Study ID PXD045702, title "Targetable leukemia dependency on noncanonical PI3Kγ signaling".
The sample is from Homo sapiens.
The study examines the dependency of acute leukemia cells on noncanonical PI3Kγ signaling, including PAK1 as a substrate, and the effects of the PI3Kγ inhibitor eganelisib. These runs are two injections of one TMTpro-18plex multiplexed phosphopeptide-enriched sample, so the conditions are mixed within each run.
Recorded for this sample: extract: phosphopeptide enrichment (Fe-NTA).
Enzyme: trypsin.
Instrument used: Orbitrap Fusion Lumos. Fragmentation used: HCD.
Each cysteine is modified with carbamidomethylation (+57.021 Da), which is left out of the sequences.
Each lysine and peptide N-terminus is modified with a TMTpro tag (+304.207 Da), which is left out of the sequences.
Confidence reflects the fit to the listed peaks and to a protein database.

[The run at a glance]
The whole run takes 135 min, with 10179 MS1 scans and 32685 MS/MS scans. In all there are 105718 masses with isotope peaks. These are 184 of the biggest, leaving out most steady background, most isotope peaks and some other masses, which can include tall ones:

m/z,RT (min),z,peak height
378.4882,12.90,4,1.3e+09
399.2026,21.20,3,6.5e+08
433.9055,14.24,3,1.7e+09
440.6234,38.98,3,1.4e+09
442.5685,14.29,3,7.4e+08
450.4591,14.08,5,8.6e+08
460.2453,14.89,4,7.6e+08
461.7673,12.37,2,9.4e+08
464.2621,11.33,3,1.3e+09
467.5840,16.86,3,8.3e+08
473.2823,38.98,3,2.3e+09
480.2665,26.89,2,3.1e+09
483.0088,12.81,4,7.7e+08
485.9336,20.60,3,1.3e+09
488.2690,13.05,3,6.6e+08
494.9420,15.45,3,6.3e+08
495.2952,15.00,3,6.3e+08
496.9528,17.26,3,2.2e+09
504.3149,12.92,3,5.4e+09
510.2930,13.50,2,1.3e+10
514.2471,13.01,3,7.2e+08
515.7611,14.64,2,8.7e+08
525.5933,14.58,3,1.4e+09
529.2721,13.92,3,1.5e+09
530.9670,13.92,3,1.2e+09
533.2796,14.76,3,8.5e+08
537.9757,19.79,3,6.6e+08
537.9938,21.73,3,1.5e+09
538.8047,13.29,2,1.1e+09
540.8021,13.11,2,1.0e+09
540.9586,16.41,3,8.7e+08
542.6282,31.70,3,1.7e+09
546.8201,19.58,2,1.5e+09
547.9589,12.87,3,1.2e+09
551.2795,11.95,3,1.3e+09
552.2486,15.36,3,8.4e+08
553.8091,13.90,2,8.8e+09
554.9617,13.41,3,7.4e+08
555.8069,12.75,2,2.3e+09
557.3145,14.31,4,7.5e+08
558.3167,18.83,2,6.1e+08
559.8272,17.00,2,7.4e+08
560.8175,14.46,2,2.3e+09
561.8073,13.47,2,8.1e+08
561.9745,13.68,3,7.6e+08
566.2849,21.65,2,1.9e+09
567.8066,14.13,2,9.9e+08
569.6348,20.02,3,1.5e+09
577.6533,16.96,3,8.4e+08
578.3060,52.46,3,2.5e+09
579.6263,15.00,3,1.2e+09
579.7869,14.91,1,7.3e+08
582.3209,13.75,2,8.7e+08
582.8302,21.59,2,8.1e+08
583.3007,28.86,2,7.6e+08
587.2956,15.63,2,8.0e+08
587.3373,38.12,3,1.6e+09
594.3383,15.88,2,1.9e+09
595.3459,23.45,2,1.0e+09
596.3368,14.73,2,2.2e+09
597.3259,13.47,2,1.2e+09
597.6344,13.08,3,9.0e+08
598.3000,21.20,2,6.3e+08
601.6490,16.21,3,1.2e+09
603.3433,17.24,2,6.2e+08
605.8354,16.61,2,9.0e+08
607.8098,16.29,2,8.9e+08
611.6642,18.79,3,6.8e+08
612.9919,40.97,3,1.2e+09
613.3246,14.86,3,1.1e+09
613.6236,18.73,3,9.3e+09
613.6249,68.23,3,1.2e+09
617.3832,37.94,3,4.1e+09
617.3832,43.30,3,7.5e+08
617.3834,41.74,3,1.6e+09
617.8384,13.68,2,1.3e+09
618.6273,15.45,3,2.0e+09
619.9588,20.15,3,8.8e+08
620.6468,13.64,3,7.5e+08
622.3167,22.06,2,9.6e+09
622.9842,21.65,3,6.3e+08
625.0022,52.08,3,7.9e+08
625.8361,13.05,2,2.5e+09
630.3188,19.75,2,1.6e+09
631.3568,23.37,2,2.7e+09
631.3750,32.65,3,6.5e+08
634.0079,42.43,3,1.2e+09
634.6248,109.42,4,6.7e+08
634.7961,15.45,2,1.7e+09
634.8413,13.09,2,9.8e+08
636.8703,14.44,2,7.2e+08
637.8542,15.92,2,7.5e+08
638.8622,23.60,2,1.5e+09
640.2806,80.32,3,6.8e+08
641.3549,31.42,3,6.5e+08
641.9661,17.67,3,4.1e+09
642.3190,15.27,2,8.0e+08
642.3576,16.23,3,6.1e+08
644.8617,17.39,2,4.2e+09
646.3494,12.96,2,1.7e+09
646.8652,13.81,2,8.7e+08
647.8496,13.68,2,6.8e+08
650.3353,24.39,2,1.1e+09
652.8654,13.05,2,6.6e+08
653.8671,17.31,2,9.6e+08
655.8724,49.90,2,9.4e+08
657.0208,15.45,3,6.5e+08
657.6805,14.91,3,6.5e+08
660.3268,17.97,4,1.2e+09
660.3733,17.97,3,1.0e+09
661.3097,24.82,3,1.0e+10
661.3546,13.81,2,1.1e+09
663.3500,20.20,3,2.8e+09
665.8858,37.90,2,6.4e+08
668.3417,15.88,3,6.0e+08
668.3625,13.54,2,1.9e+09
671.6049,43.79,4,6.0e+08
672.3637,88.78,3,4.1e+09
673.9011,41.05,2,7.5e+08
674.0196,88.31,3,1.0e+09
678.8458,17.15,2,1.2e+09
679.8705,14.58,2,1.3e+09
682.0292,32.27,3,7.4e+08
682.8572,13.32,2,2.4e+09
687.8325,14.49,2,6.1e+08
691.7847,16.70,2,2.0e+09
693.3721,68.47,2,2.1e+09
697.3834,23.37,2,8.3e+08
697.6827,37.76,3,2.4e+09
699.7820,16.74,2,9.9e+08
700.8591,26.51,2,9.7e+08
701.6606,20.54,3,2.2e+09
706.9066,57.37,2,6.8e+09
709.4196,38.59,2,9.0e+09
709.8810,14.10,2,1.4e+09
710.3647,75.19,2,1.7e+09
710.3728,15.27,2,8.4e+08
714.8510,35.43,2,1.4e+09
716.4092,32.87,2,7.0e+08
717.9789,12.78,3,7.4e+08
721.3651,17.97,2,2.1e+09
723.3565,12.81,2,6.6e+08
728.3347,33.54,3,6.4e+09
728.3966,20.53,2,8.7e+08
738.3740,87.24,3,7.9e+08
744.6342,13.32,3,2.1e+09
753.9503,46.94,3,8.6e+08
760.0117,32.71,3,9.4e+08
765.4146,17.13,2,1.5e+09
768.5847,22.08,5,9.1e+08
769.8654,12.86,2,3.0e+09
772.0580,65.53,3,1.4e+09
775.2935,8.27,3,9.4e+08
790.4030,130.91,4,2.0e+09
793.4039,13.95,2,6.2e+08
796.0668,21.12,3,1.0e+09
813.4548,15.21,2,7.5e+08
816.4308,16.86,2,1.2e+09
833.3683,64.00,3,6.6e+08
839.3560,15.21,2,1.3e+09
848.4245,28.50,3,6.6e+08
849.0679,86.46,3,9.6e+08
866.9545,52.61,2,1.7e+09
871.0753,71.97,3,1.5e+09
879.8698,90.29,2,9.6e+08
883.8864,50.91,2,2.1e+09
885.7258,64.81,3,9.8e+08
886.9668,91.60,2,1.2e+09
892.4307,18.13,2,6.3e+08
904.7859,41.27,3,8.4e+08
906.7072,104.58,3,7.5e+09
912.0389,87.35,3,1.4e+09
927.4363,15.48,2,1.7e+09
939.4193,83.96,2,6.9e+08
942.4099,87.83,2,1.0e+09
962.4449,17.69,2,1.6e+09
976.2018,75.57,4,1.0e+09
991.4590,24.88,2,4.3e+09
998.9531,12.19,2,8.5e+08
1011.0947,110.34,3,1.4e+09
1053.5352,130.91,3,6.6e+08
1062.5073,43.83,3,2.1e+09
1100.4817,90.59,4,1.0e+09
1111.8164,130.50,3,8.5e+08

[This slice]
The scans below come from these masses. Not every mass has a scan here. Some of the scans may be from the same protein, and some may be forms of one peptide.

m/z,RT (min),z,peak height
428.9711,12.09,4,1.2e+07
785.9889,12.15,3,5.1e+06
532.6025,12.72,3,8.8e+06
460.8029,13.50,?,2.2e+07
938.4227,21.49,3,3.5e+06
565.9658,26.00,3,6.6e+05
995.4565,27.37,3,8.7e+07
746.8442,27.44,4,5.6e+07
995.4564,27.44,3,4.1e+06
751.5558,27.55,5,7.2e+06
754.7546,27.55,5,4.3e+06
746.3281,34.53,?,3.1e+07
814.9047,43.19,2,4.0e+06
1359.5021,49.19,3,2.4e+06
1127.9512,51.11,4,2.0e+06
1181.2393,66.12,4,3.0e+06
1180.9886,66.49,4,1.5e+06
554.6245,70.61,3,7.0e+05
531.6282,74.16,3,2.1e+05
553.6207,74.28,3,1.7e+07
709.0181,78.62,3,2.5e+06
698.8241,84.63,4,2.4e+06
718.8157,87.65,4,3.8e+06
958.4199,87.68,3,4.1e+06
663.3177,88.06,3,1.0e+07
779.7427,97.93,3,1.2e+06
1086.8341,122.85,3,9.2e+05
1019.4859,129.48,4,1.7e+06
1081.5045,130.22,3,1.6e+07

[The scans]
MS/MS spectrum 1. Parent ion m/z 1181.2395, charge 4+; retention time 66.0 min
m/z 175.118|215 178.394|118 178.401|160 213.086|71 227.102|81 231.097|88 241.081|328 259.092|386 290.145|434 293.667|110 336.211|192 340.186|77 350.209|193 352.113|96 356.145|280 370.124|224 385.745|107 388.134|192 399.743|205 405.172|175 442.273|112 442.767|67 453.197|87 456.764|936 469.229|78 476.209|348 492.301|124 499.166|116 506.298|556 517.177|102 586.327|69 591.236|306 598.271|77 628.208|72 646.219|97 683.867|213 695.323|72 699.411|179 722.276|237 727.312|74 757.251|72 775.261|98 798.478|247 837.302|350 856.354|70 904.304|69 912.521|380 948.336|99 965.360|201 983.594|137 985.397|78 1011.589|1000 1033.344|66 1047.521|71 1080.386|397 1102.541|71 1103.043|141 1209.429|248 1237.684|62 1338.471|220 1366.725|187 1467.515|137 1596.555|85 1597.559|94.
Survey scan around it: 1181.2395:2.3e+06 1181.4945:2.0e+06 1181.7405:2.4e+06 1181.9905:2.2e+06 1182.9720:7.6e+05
Labelled peaks: y1 at 175.118, y2 at 290.145, y3 at 405.172, y4 at 476.209, y5 at 591.236, y6 at 722.276, y7 at 837.302, y8 at 965.360, y9 at 1080.386, y10 at 1209.429, y11 at 1338.471, y12 at 1467.515, y13 at 1596.555, b1 at 442.273, b3 at 586.327, b3^2+ at 293.667, b4 at 699.411, b4^2+ at 350.209, b5 at 798.478, b5^2+ at 399.743, b6 at 912.521, b6^2+ at 456.764, b7 at 1011.589, b7^2+ at 506.298, b9 at 1237.684, b10 at 1366.725, b10^2+ at 683.867, y8-17 at 948.336, b17-18^2+ at 1102.541, a7 at 983.594, int(PE) at 227.102, int(EE-28) at 231.097, int(EE-18) at 241.081, int(EE) at 259.092, int(EPI) at 340.186, int(PEE) at 356.145, int(EEE-18) at 370.124, int(EEE) at 388.134, int(PEEP) at 453.197, int(EEPI) at 469.229, int(EEEE) at 517.177, int(PIEEE) at 598.271, int(PEEPIE) at 695.323, int(PIEEEE) at 727.312, b17-18^2+ isotope at 1103.043, y13 isotope at 1597.559
Peptide: HSGLVNVPEEPIEEEEEEEEEEEEEEEEDQDMDADDR selected as M+1
Estimated confidence: secure
Source protein: Nuclear cap-binding protein subunit 3 (NCBP3, Q53F19)

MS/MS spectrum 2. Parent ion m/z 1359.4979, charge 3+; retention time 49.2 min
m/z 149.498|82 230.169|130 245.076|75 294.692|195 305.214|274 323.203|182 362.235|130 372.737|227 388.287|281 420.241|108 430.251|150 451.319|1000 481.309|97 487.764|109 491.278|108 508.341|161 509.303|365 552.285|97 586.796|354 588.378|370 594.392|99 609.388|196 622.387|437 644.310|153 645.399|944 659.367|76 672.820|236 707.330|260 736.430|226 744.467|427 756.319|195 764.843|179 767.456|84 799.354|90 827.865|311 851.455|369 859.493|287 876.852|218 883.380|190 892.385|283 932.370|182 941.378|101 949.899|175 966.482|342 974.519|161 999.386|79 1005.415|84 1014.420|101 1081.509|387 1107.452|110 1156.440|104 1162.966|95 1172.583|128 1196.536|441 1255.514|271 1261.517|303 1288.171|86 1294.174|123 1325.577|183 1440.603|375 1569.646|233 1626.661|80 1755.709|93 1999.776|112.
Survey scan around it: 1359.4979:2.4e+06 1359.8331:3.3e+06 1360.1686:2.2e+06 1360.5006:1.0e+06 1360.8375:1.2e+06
Labelled peaks: y1 at 451.319, y2 at 588.378, y2^2+ at 294.692, y3 at 645.399, y3^2+ at 323.203, y4 at 744.467, y4^2+ at 372.737, y5 at 859.493, y5^2+ at 430.251, y6 at 974.519, y6^2+ at 487.764, y7^2+ at 552.285, b1 at 362.235, b2 at 509.303, b3 at 622.387, b4 at 736.430, b5 at 851.455, b6 at 966.482, b7 at 1081.509, b8 at 1196.536, b9 at 1325.577, b10 at 1440.603, b11 at 1569.646, b12 at 1626.661, b13 at 1755.709, b15 at 1999.776, y8-98 at 1172.583, y8-98^2+ at 586.796, y9-98^2+ at 644.310, y10-98^2+ at 672.820, y11-98^2+ at 756.319, a2 at 481.309, a3 at 594.392, int(DE) at 245.076, cleaved tag at 305.214
Peptide: GFINDDDDEDEGEEDEGS[+79.9663]DS[+79.9663]GDS[+79.9663]EDDVGHK
Estimated confidence: probable
Source protein: Transcription elongation factor SPT6 (SUPT6H, Q7KZ85)

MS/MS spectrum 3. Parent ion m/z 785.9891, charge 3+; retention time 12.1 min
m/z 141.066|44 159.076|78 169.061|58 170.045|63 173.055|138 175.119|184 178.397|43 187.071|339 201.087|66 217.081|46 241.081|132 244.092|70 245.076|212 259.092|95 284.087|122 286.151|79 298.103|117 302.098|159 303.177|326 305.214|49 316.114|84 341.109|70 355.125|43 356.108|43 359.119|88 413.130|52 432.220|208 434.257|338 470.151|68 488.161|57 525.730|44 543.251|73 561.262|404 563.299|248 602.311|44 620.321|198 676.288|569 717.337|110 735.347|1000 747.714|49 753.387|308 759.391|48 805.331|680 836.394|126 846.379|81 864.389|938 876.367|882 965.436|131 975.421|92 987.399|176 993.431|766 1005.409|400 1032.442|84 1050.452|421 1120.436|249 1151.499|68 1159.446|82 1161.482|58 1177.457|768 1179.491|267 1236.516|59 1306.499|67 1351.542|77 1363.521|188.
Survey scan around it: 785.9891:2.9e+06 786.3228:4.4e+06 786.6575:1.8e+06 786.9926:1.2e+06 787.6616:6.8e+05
Labelled peaks: y1 at 175.119, y2 at 303.177, y3 at 432.220, y4 at 561.262, y5 at 676.288, y6 at 805.331, y7 at 876.367, y8 at 1005.409, y9 at 1120.436, y10 at 1177.457, y11 at 1306.499, y12 at 1363.521, b1 at 434.257, b2 at 563.299, b3 at 620.321, b4 at 735.347, b5 at 864.389, b6 at 993.431, b7 at 1050.452, b8 at 1179.491, b9 at 1236.516, b10 at 1351.542, y2-17 at 286.151, y4-18 at 543.251, y8-18 at 987.399, y10-18 at 1159.446, b3-18 at 602.311, b4-18 at 717.337, b5-18 at 846.379, b6-18 at 975.421, b7-18 at 1032.442, b8-18 at 1161.482, a5 at 836.394, a6 at 965.436, a8 at 1151.499, int(EG-28) at 159.076, int(EG-18) at 169.061, int(GD) at 173.055, int(EG) at 187.071, int(EA) at 201.087, int(DE-28) at 217.081, int(EE-18) at 241.081, int(GEG) at 244.092, int(DE) at 245.076, int(EE) at 259.092, int(EGD-18) at 284.087, int(EEG-18) at 298.103, int(EGD) at 302.098, int(EEG) at 316.114, int(GEGD) at 359.119, cleaved tag at 305.214
Peptide: EEGDEEGEGDEAEDEEQR
Estimated confidence: secure
Source protein: Transcription elongation factor SPT6 (SUPT6H, Q7KZ85)

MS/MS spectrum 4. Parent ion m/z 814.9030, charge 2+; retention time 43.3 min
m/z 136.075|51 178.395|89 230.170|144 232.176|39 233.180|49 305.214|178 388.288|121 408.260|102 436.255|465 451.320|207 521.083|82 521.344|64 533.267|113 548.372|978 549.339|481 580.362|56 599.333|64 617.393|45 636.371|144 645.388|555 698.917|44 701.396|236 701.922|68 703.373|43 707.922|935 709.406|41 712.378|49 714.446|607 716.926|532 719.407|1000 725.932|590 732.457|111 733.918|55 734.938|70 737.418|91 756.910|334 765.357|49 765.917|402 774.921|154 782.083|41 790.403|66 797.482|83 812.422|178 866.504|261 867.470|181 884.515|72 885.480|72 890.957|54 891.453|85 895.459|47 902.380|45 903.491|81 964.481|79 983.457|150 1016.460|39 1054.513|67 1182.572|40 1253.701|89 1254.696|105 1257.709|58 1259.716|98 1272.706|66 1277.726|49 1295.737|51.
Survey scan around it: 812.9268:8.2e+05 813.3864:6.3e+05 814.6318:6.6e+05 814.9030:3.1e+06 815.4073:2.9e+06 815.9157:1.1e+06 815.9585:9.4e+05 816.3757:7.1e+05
Labelled peaks: y1 at 451.320, y2 at 548.372, y4 at 812.422, b1 at 436.255, b2 at 549.339, b3 at 636.371, y3-98 at 617.393, y4-98 at 714.446, y5-98 at 895.459, b4-98 at 719.407, b6-98 at 983.457, a1 at 408.260, a2 at 521.344, parent-98^2+ at 765.917, cleaved tag at 305.214
Peptide: MIST[+79.9663]PS[+79.9663]PK
Estimated confidence: secure
Source protein: Nuclear cap-binding protein subunit 3 (NCBP3, Q53F19)

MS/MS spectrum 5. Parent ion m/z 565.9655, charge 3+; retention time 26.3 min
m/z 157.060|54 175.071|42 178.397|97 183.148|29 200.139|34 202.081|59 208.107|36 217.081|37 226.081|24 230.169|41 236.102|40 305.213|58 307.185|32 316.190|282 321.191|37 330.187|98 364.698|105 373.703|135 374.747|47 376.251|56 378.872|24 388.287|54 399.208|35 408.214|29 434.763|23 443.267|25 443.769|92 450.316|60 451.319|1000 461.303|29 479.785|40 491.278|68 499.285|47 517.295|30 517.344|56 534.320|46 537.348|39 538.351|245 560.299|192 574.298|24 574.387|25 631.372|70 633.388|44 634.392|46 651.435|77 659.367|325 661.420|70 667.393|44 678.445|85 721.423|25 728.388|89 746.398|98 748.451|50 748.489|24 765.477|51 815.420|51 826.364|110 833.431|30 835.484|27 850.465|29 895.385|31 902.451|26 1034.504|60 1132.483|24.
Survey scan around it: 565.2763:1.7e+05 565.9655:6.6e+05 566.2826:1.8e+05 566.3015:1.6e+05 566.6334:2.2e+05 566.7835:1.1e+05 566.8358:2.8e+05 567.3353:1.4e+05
Labelled peaks: y1 at 451.319, y3 at 678.445, y4 at 765.477, b1 at 376.251, b2 at 491.278, b8 at 1132.483, y3-17 at 661.420, y4-17 at 748.451, y5-17 at 835.484, b4-98 at 659.367, b5-98 at 746.398, b5-18 at 826.364, b6-98 at 833.431, b8-98 at 1034.504, int(SS-18) at 157.060, int(SS) at 175.071, int(SN) at 202.081, cleaved tag at 305.213
Peptide: ADS[+79.9663]VSSSNIK
Estimated confidence: secure
Source protein: Nuclear cap-binding protein subunit 3 (NCBP3, Q53F19)

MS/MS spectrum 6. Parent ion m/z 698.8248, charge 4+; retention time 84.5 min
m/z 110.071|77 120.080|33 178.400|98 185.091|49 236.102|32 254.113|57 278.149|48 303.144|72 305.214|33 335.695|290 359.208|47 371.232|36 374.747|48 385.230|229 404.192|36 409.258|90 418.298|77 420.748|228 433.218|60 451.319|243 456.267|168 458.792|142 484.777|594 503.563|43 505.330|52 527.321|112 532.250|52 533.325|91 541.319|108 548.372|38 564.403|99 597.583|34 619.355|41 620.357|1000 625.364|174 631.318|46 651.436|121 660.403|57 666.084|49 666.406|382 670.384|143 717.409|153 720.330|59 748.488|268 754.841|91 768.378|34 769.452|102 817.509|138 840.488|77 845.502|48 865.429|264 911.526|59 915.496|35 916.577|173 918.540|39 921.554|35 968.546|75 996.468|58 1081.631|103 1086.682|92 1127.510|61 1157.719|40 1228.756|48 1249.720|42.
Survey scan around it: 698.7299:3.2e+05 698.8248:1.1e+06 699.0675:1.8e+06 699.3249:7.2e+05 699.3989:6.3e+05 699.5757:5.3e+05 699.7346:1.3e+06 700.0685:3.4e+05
Labelled peaks: y2 at 303.144, y3 at 404.192, y4 at 532.250, y5 at 631.318, y6 at 768.378, y7 at 865.429, y7^2+ at 433.218, y8 at 996.468, y9 at 1127.510, y12^2+ at 720.330, y15^3+ at 597.583, b1 at 418.298, b2 at 505.330, b3 at 620.357, b4 at 717.409, y13-98^2+ at 754.841, immonium H at 110.071, immonium F at 120.080, cleaved tag at 305.214
Peptide: LSDPPTSPSS[+79.9663]PSQMMPHVQTHF
Estimated confidence: favoured
Other candidates: LSDPPTS[+79.9663]PSSPSQMMPHVQTHF - outside chance
The doubt is over which residue is modified.
Source protein: Myotubularin (MTM1, Q13496)

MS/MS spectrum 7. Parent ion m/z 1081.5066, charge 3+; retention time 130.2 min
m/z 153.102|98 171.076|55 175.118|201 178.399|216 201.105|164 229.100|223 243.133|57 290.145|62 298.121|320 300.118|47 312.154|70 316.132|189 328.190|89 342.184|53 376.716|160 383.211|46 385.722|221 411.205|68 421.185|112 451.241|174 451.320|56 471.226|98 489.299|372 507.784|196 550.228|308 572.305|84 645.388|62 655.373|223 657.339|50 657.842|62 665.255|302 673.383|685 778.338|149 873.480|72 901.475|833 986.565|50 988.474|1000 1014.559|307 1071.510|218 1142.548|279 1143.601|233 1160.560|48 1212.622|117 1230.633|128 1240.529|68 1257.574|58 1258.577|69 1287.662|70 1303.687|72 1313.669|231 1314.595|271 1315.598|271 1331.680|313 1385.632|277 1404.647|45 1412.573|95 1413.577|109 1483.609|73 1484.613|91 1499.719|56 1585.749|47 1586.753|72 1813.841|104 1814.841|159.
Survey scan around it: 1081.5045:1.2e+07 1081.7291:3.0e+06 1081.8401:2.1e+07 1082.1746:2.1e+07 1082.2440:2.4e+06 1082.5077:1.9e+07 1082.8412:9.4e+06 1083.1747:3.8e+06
Labelled peaks: y1 at 175.118, y2 at 290.145, y3 at 421.185, y4 at 550.228, y5 at 665.255, y6 at 778.338, y8 at 988.474, y10 at 1240.529, y12 at 1412.573, y13 at 1483.609, b2 at 489.299, b4 at 673.383, b6 at 901.475, b7 at 1014.559, b8 at 1143.601, b9 at 1230.633, b10 at 1331.680, y9-98 at 1071.510, y10-98 at 1142.548, y11-98 at 1257.574, y12-98 at 1314.595, y13-98 at 1385.632, y15-98 at 1585.749, y17-98 at 1813.841, b4-18 at 655.373, b9-18 at 1212.622, b10-18 at 1313.669, a4 at 645.388, a6 at 873.480, a7 at 986.565, a10 at 1303.687, int(PM-28) at 201.105, int(PM) at 229.100, int(IE) at 243.133, int(SPM-18) at 298.121, int(SPM) at 316.132, int(PMI) at 342.184, int(PMIE) at 471.226, y11-98 isotope at 1258.577, y12-98 isotope at 1315.598, y12 isotope at 1413.577, y13 isotope at 1484.613, y15-98 isotope at 1586.753, y17-98 isotope at 1814.841
Peptide: PSPSPMIESTPMSIAGDAT[+79.9663]PLLDEMDR
Estimated confidence: secure
Source protein: Transcription elongation factor SPT6 (SUPT6H, Q7KZ85)

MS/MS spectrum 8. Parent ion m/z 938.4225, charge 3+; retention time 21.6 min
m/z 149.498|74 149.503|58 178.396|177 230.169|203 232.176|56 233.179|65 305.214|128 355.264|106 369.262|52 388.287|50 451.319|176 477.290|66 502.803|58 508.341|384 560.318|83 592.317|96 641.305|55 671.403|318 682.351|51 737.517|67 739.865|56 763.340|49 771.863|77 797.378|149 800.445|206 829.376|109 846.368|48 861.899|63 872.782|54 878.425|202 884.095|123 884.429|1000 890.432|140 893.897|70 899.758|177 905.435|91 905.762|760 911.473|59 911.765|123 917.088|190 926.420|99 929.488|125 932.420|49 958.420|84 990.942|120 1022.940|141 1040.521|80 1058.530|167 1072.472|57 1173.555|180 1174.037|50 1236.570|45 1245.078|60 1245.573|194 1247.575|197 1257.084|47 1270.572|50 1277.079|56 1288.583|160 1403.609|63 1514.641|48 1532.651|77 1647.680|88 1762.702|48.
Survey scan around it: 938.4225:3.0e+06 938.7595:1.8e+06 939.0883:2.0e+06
Labelled peaks: y1 at 451.319, y2 at 508.341, y3 at 671.403, y4 at 800.445, y5 at 929.488, y6 at 1058.530, y7 at 1173.555, y8 at 1288.583, y9 at 1403.609, y10 at 1532.651, y11 at 1647.680, y12 at 1762.702, b1 at 737.517, b1^2+ at 369.262, b5^2+ at 641.305, b7^2+ at 763.340, y5-18 at 911.473, y6-18 at 1040.521, y8-18 at 1270.572, y10-18 at 1514.641, b3-98^2+ at 477.290, b5-98^2+ at 592.317, b8-98^2+ at 771.863, b9-98^2+ at 829.376, b10-98^2+ at 893.897, b11-98^2+ at 958.420, b12-98^2+ at 1022.940, parent-98^3+ at 905.762, parent-64^3+ at 917.088, parent-18^3+ at 932.420, cleaved tag at 305.214
Peptide: KM[+15.9949]S[+79.9663]DDEDDDEEEYGK
Estimated confidence: secure
Source protein: Transcription elongation factor SPT6 (SUPT6H, Q7KZ85)

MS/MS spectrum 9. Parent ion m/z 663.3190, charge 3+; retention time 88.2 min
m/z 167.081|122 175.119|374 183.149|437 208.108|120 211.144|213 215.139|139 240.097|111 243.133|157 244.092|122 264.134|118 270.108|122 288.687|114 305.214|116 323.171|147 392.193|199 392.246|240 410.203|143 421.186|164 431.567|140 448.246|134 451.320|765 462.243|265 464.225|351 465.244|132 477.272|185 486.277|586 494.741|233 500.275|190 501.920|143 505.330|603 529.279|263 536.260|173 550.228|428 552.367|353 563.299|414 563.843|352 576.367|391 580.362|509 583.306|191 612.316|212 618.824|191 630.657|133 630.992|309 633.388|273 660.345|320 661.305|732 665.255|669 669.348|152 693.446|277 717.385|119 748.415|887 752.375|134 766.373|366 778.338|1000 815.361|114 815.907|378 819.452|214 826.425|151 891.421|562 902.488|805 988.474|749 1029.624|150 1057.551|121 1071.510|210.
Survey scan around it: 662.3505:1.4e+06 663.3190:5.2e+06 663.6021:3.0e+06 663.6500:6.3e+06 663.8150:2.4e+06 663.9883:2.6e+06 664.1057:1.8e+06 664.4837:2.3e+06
Relative to scan 7, this peptide measures about 1254.56 Da lighter. Shared peaks include scan 7's y1, y3, y4, y5, y6 and y8.
Labelled peaks: y1 at 175.119, y3 at 421.186, y4 at 550.228, y5 at 665.255, y6 at 778.338, y7 at 891.421, y8 at 988.474, y8^2+ at 494.741, b1 at 392.246, b2 at 505.330, b3 at 576.367, b4 at 633.388, b5 at 748.415, b6 at 819.452, y9-98 at 1071.510, y9-98^2+ at 536.260, b7-98 at 902.488, parent-98^3+ at 630.657, int(PL-28) at 183.149, int(PL) at 211.144, int(AGD) at 244.092, cleaved tag at 305.214
Peptide: SIAGDAT[+79.9663]PLLDEMDR
Estimated confidence: secure
Source protein: Transcription elongation factor SPT6 (SUPT6H, Q7KZ85)

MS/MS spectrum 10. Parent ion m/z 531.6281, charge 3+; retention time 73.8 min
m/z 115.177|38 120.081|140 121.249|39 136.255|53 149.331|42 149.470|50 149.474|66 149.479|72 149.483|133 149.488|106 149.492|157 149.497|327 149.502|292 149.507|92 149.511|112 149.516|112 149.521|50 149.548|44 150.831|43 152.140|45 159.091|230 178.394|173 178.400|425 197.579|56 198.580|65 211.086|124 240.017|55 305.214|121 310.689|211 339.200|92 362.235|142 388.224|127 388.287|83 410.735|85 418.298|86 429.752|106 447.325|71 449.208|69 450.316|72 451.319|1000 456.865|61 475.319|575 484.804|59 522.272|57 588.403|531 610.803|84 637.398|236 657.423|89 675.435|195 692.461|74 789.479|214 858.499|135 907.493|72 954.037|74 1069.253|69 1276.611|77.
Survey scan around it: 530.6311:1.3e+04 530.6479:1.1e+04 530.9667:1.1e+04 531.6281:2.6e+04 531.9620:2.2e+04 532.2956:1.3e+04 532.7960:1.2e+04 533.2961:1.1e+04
Labelled peaks: y1 at 451.319, y2 at 637.398, b1 at 362.235, b2 at 475.319, b3 at 588.403, b4 at 675.435, b5 at 789.479, y2-17^2+ at 310.689, y4-98^2+ at 410.735, y5-98 at 907.493, b4-18 at 657.423, b6-98 at 858.499, a2 at 447.325, immonium W at 159.091, cleaved tag at 305.214
Peptide: GILSNS[+79.9663]WK
Estimated confidence: secure
Source protein: Nuclear cap-binding protein subunit 3 (NCBP3, Q53F19)

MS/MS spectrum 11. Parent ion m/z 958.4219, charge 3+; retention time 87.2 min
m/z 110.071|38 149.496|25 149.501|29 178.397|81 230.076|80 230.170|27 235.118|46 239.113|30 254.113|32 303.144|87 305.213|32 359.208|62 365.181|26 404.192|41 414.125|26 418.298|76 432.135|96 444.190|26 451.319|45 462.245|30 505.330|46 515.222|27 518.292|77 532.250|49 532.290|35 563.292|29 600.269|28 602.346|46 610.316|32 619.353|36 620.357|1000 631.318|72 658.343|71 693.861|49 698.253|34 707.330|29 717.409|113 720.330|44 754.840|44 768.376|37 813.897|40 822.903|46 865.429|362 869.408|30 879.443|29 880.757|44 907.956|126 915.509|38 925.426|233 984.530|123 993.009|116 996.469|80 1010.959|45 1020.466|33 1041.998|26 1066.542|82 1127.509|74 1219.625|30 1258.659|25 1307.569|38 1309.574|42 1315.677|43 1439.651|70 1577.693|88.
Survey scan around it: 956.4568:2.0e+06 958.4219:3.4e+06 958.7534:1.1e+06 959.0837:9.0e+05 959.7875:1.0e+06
Labelled peaks: y2 at 303.144, y3 at 404.192, y4 at 532.250, y5 at 631.318, y6 at 768.376, y7 at 865.429, y8 at 996.469, y9 at 1127.509, y12 at 1439.651, y12^2+ at 720.330, b1 at 418.298, b2 at 505.330, b3 at 620.357, b4 at 717.409, b6 at 915.509, y4-17 at 515.222, y13-98^2+ at 754.840, b3-18 at 602.346, b7-98 at 984.530, parent-98^3+ at 925.426, int(PH) at 235.118, int(TH) at 239.113, int(PSQM) at 444.190, int(PHVQ) at 462.245, int(PHVQT) at 563.292, immonium H at 110.071, cleaved tag at 305.213
Peptide: LSDPPTS[+79.9663]PSS[+79.9663]PSQMMPHVQTHF selected as M+1
Estimated confidence: probable
Other candidates: LSDPPTSPS[+79.9663]S[+79.9663]PSQMMPHVQTHF selected as M+1 - outside chance
The doubt is over which residue is modified.
Source protein: Myotubularin (MTM1, Q13496)

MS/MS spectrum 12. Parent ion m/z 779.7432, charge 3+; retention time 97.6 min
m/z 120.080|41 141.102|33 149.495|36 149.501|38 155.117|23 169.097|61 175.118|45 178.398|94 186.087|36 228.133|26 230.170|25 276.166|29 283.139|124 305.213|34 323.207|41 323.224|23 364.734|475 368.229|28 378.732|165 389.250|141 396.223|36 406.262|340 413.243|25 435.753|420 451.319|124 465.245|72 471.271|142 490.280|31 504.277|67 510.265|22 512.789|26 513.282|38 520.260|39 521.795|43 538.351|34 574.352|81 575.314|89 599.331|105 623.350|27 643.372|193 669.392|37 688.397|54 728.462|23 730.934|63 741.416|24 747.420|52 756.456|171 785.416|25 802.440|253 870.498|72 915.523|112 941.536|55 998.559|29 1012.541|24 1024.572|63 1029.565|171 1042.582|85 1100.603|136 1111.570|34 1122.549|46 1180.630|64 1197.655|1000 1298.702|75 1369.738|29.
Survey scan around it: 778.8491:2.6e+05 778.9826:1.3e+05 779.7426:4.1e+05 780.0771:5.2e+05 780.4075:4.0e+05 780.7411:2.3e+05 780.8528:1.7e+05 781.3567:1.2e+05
Labelled peaks: y1 at 175.118, y2 at 276.166, y3 at 389.250, y4 at 504.277, y5 at 575.314, y6 at 688.397, y7 at 802.440, y8 at 915.523, y9 at 1029.565, y10 at 1100.603, y11 at 1197.655, y11^2+ at 599.331, y12 at 1298.702, y13 at 1369.738, b1 at 406.262, b3 at 574.352, y7-17 at 785.416, y9-17 at 1012.541, y11-17 at 1180.630, b4-98 at 643.372, b5-98 at 756.456, b6-98 at 870.498, b7-98 at 941.536, b8-98 at 1042.582, b8-18 at 1122.549, int(PA-28) at 141.102, int(PA) at 169.097, int(NA) at 186.087, int(IN) at 228.133, int(PAN) at 283.139, int(PANI) at 396.223, int(PANIN) at 510.265, int(PANINL) at 623.350, cleaved tag at 305.213
Peptide: TPAS[+79.9663]INATPANINLADLTR
Estimated confidence: secure
Source protein: Transcription elongation factor SPT6 (SUPT6H, Q7KZ85)

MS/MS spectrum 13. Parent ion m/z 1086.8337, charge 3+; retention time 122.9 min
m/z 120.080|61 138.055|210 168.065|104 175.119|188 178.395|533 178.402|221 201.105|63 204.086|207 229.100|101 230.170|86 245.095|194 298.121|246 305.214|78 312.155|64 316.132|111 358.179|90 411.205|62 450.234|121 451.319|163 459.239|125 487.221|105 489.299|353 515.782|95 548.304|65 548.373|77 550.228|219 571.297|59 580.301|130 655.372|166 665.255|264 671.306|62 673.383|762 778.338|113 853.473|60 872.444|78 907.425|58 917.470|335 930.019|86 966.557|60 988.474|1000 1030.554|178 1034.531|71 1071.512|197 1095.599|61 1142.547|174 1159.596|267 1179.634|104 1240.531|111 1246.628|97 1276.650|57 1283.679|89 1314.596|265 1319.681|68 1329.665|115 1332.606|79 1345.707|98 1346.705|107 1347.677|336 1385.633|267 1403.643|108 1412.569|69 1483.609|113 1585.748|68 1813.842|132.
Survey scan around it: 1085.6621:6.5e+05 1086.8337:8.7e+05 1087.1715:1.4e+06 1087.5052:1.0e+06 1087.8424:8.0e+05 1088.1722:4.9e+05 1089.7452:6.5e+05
Compared with scan 7, this peptide measures about 15.98 Da heavier. Shared peaks include that scan's y1, y4, y5, y6, y8, y10, y12 and y13. Shifted by that mass: scan 7's b6 to 917.470, b7 to 1030.554, b8 to 1159.596, b9 to 1246.628, b10 to 1347.677.
Labelled peaks: y1 at 175.119, y4 at 550.228, y5 at 665.255, y6 at 778.338, y8 at 988.474, y10 at 1240.531, y12 at 1412.569, y13 at 1483.609, b2 at 489.299, b4 at 673.383, b6 at 917.470, b7 at 1030.554, b8 at 1159.596, b9 at 1246.628, b10 at 1347.677, y9-98 at 1071.512, y10-98 at 1142.547, y12-98 at 1314.596, y13-98 at 1385.633, y15-98 at 1585.748, y17-98 at 1813.842, y17-98^2+ at 907.425, b4-18 at 655.372, b6-64 at 853.473, b7-64 at 966.557, b8-64 at 1095.599, b10-64 at 1283.679, b10-18 at 1329.665, a10 at 1319.681, int(PM-28) at 201.105, int(PM) at 229.100, int(PM[+15.9949]) at 245.095, int(PMS-18) at 298.121, int(PMS) at 316.132, int(PM[+15.9949]I) at 358.179, int(PM[+15.9949]IE) at 487.221, int(PSPM[+15.9949]IE) at 671.306, cleaved tag at 305.214
Peptide: PSPSPM[+15.9949]IESTPMSIAGDAT[+79.9663]PLLDEMDR
Estimated confidence: secure
Source protein: Transcription elongation factor SPT6 (SUPT6H, Q7KZ85)

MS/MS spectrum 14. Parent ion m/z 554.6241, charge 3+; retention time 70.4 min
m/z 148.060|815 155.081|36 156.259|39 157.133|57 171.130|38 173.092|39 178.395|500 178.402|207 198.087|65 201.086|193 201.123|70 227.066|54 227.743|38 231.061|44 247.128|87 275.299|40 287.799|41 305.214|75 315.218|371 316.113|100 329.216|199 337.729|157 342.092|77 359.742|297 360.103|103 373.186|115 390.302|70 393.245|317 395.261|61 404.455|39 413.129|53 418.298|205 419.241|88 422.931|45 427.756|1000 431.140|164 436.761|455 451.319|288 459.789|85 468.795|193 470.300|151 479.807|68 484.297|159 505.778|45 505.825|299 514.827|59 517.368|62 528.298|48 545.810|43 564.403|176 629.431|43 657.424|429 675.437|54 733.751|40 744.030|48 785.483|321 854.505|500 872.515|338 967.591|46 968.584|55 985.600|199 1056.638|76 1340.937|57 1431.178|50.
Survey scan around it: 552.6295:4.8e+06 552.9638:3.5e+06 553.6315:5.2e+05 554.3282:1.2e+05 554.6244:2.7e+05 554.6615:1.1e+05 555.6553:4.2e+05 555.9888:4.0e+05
Labelled peaks: y1 at 148.060, y2 at 247.128, b1 at 418.298, b2 at 517.368, b4 at 657.424, b5 at 785.483, b6 at 872.515, b7 at 985.600, b8 at 1056.638, b6-18 at 854.505, b7-18 at 967.591, a1 at 390.302, a4 at 629.431, int(AED) at 316.113, int(EDD-18) at 342.092, int(EDD) at 360.103, int(AEDD) at 431.140, cleaved tag at 305.214
Peptide: IVS[-18.0106]AQSLAEDDVE
Estimated confidence: probable
Source protein: Mitochondrial import receptor subunit TOM20 homolog (TOMM20, Q15388)

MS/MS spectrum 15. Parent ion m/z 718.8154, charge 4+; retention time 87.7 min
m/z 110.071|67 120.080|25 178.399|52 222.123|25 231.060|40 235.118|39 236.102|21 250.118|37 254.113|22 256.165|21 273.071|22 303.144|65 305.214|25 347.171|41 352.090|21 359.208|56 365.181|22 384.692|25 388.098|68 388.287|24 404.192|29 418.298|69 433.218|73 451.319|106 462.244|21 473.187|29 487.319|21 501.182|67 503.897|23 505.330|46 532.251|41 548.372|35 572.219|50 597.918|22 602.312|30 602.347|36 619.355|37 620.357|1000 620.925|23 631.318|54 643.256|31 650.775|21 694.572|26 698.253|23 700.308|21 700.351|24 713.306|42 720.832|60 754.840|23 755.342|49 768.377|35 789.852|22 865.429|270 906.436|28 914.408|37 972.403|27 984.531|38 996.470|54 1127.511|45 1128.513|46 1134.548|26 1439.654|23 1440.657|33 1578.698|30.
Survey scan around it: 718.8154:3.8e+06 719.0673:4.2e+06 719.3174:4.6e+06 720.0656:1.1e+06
Labelled peaks: y2 at 303.144, y3 at 404.192, y4 at 532.251, y5 at 631.318, y6 at 768.377, y6^2+ at 384.692, y7 at 865.429, y7^2+ at 433.218, y8 at 996.470, y9 at 1127.511, y12 at 1439.654, b1 at 418.298, b2 at 505.330, b3 at 620.357, y13-98^2+ at 754.840, b2-18 at 487.319, b3-18 at 602.347, b7-98 at 984.531, int(PH) at 235.118, int(S[+79.9663]PS) at 352.090, int(PHVQ) at 462.244, int(PHVQTH) at 700.351, immonium H at 110.071, immonium F at 120.080, cleaved tag at 305.214, y9 isotope at 1128.513, y12 isotope at 1440.657
Peptide: LSDPPTS[+79.9663]PSS[+79.9663]PSQMMPHVQTHF
Estimated confidence: favoured
Other candidates: LSDPPTSPS[+79.9663]S[+79.9663]PSQMMPHVQTHF - outside chance; LSDPPT[+79.9663]SPSS[+79.9663]PSQMMPHVQTHF - outside chance
The doubt is over which residue is modified.
Source protein: Myotubularin (MTM1, Q13496)

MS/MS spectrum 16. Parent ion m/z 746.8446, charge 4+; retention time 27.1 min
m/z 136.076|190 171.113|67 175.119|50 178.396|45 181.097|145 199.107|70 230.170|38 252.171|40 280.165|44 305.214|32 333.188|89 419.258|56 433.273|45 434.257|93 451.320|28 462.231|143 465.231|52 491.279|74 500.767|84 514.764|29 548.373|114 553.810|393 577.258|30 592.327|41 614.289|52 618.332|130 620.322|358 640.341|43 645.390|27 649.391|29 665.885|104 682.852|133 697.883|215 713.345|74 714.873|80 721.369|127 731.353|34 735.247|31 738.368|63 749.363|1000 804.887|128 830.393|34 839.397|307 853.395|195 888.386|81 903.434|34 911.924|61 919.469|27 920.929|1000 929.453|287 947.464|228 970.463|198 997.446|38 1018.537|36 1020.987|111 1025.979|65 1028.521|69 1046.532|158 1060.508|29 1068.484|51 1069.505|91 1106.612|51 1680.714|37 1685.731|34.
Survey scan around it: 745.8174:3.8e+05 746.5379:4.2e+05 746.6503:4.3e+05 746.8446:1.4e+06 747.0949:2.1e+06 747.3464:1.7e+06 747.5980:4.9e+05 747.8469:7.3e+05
Labelled peaks: y1 at 175.119, y3 at 333.188, y4 at 462.231, y5 at 577.258, y7 at 1106.612, y7^2+ at 553.810, y8^2+ at 618.332, y9^2+ at 682.852, y11^2+ at 804.887, y12^2+ at 888.386, b1 at 434.257, b2 at 491.279, b3 at 620.322, b4 at 749.363, b6 at 947.464, b7 at 1046.532, y10-18^2+ at 738.368, y12-98^2+ at 839.397, y13-98^2+ at 920.929, y14-98^2+ at 970.463, y15-98^2+ at 1020.987, y16-98^2+ at 1069.505, b4-18 at 731.353, b6-18 at 929.453, b7-18 at 1028.521, a3 at 592.327, a4 at 721.369, a6 at 919.469, a7 at 1018.537, int(PT-28) at 171.113, int(PT-18) at 181.097, int(PT) at 199.107, int(PKD) at 645.390, immonium Y at 136.076, cleaved tag at 305.214
Peptide: EGEEPTVYS[+79.9663]DEEEPKDESAR
Estimated confidence: secure
Source protein: Membrane-associated progesterone receptor component 1 (PGRMC1, O00264)

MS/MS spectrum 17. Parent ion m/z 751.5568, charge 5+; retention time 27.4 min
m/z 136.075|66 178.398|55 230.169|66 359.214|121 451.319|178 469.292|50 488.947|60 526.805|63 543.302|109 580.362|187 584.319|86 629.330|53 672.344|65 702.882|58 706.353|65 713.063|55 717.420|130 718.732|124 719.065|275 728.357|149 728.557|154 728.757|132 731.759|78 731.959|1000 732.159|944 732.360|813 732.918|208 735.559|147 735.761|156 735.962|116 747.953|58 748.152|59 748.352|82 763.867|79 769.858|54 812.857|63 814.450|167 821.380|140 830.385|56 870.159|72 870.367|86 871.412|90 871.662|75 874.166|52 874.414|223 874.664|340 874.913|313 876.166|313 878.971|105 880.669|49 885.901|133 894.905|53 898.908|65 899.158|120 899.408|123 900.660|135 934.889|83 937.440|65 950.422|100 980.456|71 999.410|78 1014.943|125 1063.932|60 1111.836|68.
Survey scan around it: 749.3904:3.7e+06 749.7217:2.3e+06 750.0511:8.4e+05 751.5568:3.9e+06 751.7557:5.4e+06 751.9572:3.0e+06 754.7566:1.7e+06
Labelled peaks: y1 at 451.319, y2 at 580.362, y3 at 717.420, y3^2+ at 359.214, y7^2+ at 732.918, y7^3+ at 488.947, y8^2+ at 814.450, y8^3+ at 543.302, y9^2+ at 878.971, y10^3+ at 629.330, y11^3+ at 672.344, y15^3+ at 830.385, b8^2+ at 812.857, b9^2+ at 870.367, b10^2+ at 934.889, b11^2+ at 999.410, b12^2+ at 1063.932, b3-98^2+ at 469.292, b4-98^2+ at 526.805, b5-98^2+ at 584.319, b7-98^2+ at 706.353, b8-98^2+ at 763.867, b9-98^2+ at 821.380, b10-98^2+ at 885.901, b11-98^2+ at 950.422, b12-98^2+ at 1014.943, parent-98^5+ at 731.959, parent-18^5+ at 747.953, parent-17^5+ at 748.152, immonium Y at 136.075, parent-98^5+ isotope at 732.159, parent-98^5+ 2nd isotope at 732.360, parent-17^5+ isotope at 748.352
Peptide: KMS[+79.9663]DDEDDDEEEYGKEEHEK
Estimated confidence: secure
Source protein: Transcription elongation factor SPT6 (SUPT6H, Q7KZ85)

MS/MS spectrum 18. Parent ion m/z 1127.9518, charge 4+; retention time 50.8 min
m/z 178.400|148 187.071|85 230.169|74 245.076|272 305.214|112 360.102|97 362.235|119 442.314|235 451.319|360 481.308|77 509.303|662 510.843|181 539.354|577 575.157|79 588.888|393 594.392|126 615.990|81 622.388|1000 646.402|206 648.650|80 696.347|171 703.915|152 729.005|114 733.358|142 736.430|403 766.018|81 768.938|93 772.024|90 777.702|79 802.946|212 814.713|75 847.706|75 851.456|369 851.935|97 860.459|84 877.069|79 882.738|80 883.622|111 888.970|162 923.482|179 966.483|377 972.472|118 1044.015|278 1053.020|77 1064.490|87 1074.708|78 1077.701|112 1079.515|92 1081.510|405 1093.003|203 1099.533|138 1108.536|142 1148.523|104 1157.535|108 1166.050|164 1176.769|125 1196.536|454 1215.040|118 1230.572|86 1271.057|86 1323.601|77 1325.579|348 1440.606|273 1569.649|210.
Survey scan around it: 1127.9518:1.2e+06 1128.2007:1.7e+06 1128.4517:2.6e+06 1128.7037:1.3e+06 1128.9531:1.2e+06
Against scan 2, the neutral mass is about 432.31 Da heavier. Shared peaks include that scan's b5, b6, b7, b8, b9, b10, b11 and y1. Shifted by that mass, divided by the ion's charge: scan 2's y2^2+ to 510.843 (y3^2+ here), y3 to 1077.701 (y4 here), y3^2+ to 539.354 (y4^2+ here), y4 to 1176.769 (y5 here), y4^2+ to 588.888 (y5^2+ here).
Labelled peaks: y1 at 451.319, y2 at 883.622, y2^2+ at 442.314, y3^2+ at 510.843, y4 at 1077.701, y4^2+ at 539.354, y5 at 1176.769, y5^2+ at 588.888, y6^2+ at 646.402, y7^2+ at 703.915, y9^2+ at 851.935, b1 at 362.235, b2 at 509.303, b3 at 622.388, b4 at 736.430, b5 at 851.456, b6 at 966.483, b7 at 1081.510, b8 at 1196.536, b9 at 1325.579, b10 at 1440.606, b11 at 1569.649, y9-98^2+ at 802.946, y10-98^2+ at 860.459, y11-98^2+ at 888.970, y12-98^2+ at 972.472, b7-17 at 1064.490, a2 at 481.308, a3 at 594.392, int(EG) at 187.071, int(DE) at 245.076, int(DDE) at 360.102, cleaved tag at 305.214
Peptide: GFINDDDDEDEGEEDEGS[+79.9663]DS[+79.9663]GDS[+79.9663]EDDVGHKK
Estimated confidence: probable
Source protein: Transcription elongation factor SPT6 (SUPT6H, Q7KZ85)

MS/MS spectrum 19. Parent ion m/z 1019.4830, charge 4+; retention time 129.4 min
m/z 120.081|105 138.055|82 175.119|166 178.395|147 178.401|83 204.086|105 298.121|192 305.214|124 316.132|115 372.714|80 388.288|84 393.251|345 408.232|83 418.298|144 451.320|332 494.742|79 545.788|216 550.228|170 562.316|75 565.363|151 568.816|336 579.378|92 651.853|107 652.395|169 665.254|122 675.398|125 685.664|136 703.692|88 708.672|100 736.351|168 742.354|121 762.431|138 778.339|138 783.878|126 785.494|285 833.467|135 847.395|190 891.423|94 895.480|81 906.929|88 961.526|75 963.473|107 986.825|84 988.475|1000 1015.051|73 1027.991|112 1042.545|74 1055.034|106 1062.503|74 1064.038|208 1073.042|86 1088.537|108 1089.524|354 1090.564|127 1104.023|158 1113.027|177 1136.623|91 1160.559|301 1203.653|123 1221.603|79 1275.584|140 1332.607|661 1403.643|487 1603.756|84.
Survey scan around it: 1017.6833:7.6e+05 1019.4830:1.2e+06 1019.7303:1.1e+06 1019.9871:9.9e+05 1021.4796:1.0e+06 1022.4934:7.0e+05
Labelled peaks: y1 at 175.119, y4 at 550.228, y5 at 665.254, y6 at 778.339, y7 at 891.423, y8 at 988.475, y8^2+ at 494.742, y9 at 1089.524, y10 at 1160.559, y11 at 1275.584, y12 at 1332.607, y13 at 1403.643, y15 at 1603.756, b6 at 1136.623, b6^2+ at 568.816, b12^2+ at 906.929, b13^2+ at 963.473, b14^2+ at 1027.991, b14^3+ at 685.664, b4-98 at 785.494, b4-98^2+ at 393.251, b8-98^2+ at 651.853, b10-18^2+ at 783.878, b15-18^2+ at 1062.503, b16-98^2+ at 1073.042, b16-18^2+ at 1113.027, int(SPM-18) at 298.121, int(SPM) at 316.132, cleaved tag at 305.214
Peptide: QRLT[+79.9663]PRPS[+79.9663]PSPMIESTPMSIAGDATPLLDEMDR selected as M+1
Estimated confidence: probable
Other candidates: QRLT[+79.9663]PRPSPS[+79.9663]PMIESTPMSIAGDATPLLDEMDR selected as M+1 - outside chance
The doubt is over which residue is modified.
Source protein: Transcription elongation factor SPT6 (SUPT6H, Q7KZ85)

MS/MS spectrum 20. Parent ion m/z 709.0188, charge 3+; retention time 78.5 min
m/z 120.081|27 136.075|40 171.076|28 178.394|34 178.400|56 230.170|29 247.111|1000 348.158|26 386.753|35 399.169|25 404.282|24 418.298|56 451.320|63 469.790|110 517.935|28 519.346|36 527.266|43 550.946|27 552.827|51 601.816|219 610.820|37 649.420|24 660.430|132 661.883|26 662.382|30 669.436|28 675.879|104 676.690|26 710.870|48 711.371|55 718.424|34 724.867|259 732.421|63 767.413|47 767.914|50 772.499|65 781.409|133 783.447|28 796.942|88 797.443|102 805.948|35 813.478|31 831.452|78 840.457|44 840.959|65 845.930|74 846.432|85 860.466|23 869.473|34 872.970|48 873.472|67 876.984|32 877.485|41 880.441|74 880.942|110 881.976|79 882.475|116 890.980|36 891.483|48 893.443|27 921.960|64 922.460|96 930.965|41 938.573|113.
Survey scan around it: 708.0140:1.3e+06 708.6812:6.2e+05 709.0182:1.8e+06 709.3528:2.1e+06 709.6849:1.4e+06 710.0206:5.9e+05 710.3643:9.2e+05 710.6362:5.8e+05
Labelled peaks: y2 at 247.111, y3 at 348.158, b1 at 418.298, b2 at 519.346, b4 at 772.499, b4^2+ at 386.753, b8^2+ at 610.820, b10^2+ at 724.867, b11^2+ at 781.409, b12^2+ at 845.930, b6-98 at 938.573, b6-98^2+ at 469.790, b8-18^2+ at 601.816, b10-98^2+ at 675.879, b11-98^2+ at 732.421, b12-98^2+ at 796.942, b13-98^2+ at 840.457, b13-18^2+ at 880.441, b14-98^2+ at 890.980, b14-18^2+ at 930.965, b12-98^2+ isotope at 797.443, b13-98^2+ isotope at 840.959, b12^2+ isotope at 846.432, b13-18^2+ isotope at 880.942, b14-98^2+ isotope at 891.483
Peptide: LTPRPS[+79.9663]PSPMIESTPM
Estimated confidence: probable
Other candidates: LTPRPSPS[+79.9663]PMIESTPM - outside chance
The doubt is over which residue is modified.
Source protein: Transcription elongation factor SPT6 (SUPT6H, Q7KZ85)

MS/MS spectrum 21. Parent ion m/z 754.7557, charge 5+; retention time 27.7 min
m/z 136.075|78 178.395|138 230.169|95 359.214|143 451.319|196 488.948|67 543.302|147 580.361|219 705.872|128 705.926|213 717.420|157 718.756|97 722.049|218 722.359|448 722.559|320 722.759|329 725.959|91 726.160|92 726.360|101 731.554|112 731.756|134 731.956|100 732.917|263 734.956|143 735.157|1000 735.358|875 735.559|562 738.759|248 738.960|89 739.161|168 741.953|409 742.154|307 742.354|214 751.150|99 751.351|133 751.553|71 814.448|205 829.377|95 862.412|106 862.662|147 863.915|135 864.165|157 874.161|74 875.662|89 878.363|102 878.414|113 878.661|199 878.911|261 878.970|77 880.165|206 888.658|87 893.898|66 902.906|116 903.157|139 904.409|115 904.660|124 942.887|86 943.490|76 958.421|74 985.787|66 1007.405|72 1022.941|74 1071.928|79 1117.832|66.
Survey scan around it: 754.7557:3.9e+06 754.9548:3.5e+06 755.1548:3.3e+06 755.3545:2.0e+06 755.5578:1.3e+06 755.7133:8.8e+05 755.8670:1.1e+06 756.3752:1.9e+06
Relative to scan 17, the neutral mass is about 15.99 Da heavier. The peaks in common include that scan's y2, y3, y3^2+, y7^2+, y7^3+, y8^2+, y8^3+ and y9^2+. Moved by the same mass, divided by the ion's charge: that scan's b9^2+ to 878.363, b10^2+ to 942.887, b11^2+ to 1007.405, b12^2+ to 1071.928.
Labelled peaks: y1 at 451.319, y2 at 580.361, y3 at 717.420, y3^2+ at 359.214, y7^2+ at 732.917, y7^3+ at 488.948, y8^2+ at 814.448, y8^3+ at 543.302, y9^2+ at 878.970, y10^2+ at 943.490, b9^2+ at 878.363, b10^2+ at 942.887, b11^2+ at 1007.405, b12^2+ at 1071.928, b9-98^2+ at 829.377, b10-98^2+ at 893.898, b11-98^2+ at 958.421, b12-98^2+ at 1022.941, parent-98^5+ at 735.157, parent-64^5+ at 741.953, parent-18^5+ at 751.150, parent-17^5+ at 751.351, immonium Y at 136.075, parent-98^5+ isotope at 735.358, parent-98^5+ 2nd isotope at 735.559, parent-64^5+ isotope at 742.154, parent-64^5+ 2nd isotope at 742.354, parent-17^5+ isotope at 751.553
Peptide: KM[+15.9949]S[+79.9663]DDEDDDEEEYGKEEHEK
Estimated confidence: probable
Source protein: Transcription elongation factor SPT6 (SUPT6H, Q7KZ85)

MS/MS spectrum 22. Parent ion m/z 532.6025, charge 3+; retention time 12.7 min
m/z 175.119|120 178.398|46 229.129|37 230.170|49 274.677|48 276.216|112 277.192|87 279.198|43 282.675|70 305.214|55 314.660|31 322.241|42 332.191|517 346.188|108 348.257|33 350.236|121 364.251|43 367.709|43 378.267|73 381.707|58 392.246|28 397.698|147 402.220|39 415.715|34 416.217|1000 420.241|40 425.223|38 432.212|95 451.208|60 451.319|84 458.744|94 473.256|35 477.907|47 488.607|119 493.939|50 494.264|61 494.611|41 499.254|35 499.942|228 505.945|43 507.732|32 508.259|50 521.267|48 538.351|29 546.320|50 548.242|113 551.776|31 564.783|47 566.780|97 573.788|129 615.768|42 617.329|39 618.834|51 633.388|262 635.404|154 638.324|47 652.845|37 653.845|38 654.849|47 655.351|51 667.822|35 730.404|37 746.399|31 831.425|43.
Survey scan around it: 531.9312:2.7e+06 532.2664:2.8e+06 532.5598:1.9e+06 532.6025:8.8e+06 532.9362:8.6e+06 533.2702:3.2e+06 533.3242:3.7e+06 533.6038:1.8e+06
Labelled peaks: y1 at 451.319, b1 at 392.246, b2^2+ at 274.677, b3^2+ at 332.191, b4^2+ at 367.709, b5^2+ at 451.208, b5-98^2+ at 402.220, a1 at 364.251, parent-98^3+ at 499.942, cleaved tag at 305.214
Peptide: SRDAS[+79.9663]EDK
Estimated confidence: uncertain
Source protein: Nuclear cap-binding protein subunit 3 (NCBP3, Q53F19), if the peptide is right

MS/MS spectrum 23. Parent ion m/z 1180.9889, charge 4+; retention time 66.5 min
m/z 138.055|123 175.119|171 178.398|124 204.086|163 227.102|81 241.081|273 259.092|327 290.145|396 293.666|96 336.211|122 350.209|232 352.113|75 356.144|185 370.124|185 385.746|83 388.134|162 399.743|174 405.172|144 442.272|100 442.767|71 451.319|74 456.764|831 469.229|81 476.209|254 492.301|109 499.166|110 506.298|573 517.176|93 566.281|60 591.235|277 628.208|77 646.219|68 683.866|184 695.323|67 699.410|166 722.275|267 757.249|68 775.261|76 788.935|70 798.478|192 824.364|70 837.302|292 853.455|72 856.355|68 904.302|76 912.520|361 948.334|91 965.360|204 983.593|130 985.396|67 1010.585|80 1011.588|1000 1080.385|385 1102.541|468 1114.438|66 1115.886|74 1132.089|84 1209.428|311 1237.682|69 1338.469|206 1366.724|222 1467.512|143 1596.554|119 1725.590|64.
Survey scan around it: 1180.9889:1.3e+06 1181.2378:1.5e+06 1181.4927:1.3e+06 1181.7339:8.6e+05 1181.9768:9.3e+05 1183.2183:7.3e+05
Labelled peaks: y1 at 175.119, y2 at 290.145, y3 at 405.172, y4 at 476.209, y5 at 591.235, y6 at 722.275, y7 at 837.302, y8 at 965.360, y9 at 1080.385, y10 at 1209.428, y11 at 1338.469, y12 at 1467.512, y13 at 1596.554, y14 at 1725.590, b1 at 442.272, b3^2+ at 293.666, b4 at 699.410, b4^2+ at 350.209, b5 at 798.478, b5^2+ at 399.743, b6 at 912.520, b6^2+ at 456.764, b7 at 1011.588, b7^2+ at 506.298, b9 at 1237.682, b10 at 1366.724, b10^2+ at 683.866, b12^2+ at 788.935, b13^2+ at 853.455, y8-17 at 948.334, b17-18^2+ at 1102.541, a7 at 983.593, int(PE) at 227.102, int(EE-18) at 241.081, int(EE) at 259.092, int(PEE) at 356.144, int(EEE-18) at 370.124, int(EEE) at 388.134, int(EEPI) at 469.229, int(EEEE) at 517.176, int(PEEPI) at 566.281, int(PEEPIE) at 695.323
Peptide: HSGLVNVPEEPIEEEEEEEEEEEEEEEEDQDMDADDR
Estimated confidence: secure
Source protein: Nuclear cap-binding protein subunit 3 (NCBP3, Q53F19)

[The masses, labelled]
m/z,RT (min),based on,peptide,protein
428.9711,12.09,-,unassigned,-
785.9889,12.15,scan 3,EEGDEEGEGDEAEDEEQR,SUPT6H
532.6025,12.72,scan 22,SRDAS[+79.9663]EDK (uncertain),"NCBP3, if the peptide is right"
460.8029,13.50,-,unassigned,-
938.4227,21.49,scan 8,KM[+15.9949]S[+79.9663]DDEDDDEEEYGK,SUPT6H
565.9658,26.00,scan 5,ADS[+79.9663]VSSSNIK,NCBP3
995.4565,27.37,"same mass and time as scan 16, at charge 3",EGEEPTVYS[+79.9663]DEEEPKDESAR,PGRMC1
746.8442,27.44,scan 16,EGEEPTVYS[+79.9663]DEEEPKDESAR,PGRMC1
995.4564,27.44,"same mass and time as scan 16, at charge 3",EGEEPTVYS[+79.9663]DEEEPKDESAR,PGRMC1
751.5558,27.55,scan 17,KMS[+79.9663]DDEDDDEEEYGKEEHEK,SUPT6H
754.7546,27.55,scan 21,KM[+15.9949]S[+79.9663]DDEDDDEEEYGKEEHEK,SUPT6H
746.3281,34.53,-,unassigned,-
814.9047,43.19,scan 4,MIST[+79.9663]PS[+79.9663]PK,NCBP3
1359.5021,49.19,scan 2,GFINDDDDEDEGEEDEGS[+79.9663]DS[+79.9663]GDS[+79.9663]EDDVGHK,SUPT6H
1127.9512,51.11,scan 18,GFINDDDDEDEGEEDEGS[+79.9663]DS[+79.9663]GDS[+79.9663]EDDVGHKK,SUPT6H
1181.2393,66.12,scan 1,HSGLVNVPEEPIEEEEEEEEEEEEEEEEDQDMDADDR selected as M+1,NCBP3
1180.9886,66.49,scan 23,HSGLVNVPEEPIEEEEEEEEEEEEEEEEDQDMDADDR,NCBP3
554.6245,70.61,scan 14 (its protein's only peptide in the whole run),IVS[-18.0106]AQSLAEDDVE,TOMM20 (rests on one peptide)
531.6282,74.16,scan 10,GILSNS[+79.9663]WK,NCBP3
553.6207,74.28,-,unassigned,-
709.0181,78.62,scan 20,LTPRPS[+79.9663]PSPMIESTPM (site uncertain),SUPT6H
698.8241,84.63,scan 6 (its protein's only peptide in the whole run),LSDPPTSPSS[+79.9663]PSQMMPHVQTHF (site uncertain),MTM1 (rests on one peptide)
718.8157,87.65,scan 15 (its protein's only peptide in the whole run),LSDPPTS[+79.9663]PSS[+79.9663]PSQMMPHVQTHF (site uncertain),MTM1 (rests on one peptide)
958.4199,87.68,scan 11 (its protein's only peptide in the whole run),LSDPPTS[+79.9663]PSS[+79.9663]PSQMMPHVQTHF selected as M+1 (site uncertain),MTM1 (rests on one peptide)
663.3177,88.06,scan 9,SIAGDAT[+79.9663]PLLDEMDR,SUPT6H
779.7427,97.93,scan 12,TPAS[+79.9663]INATPANINLADLTR,SUPT6H
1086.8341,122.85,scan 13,PSPSPM[+15.9949]IESTPMSIAGDAT[+79.9663]PLLDEMDR,SUPT6H
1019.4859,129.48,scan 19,QRLT[+79.9663]PRPS[+79.9663]PSPMIESTPMSIAGDATPLLDEMDR selected as M+1 (site uncertain),SUPT6H
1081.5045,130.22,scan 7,PSPSPMIESTPMSIAGDAT[+79.9663]PLLDEMDR,SUPT6H

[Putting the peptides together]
- Scans 1, 4, 5, 10 and 23: 4 peptides of Nuclear cap-binding protein subunit 3 (NCBP3, Q53F19). These scans cover residues 293-300, 332-368, 410-417 and 442-451 of its 620 residues. Scan 22 may belong here too.
- Scans 2, 3, 7, 8, 9, 12, 13, 17, 18, 19, 20 and 21: 10 peptides of Transcription elongation factor SPT6 (SUPT6H, Q7KZ85). These scans cover residues 56-86, 123-142, 494-511, 1532-1550 and 1694-1726 of its 1726 residues.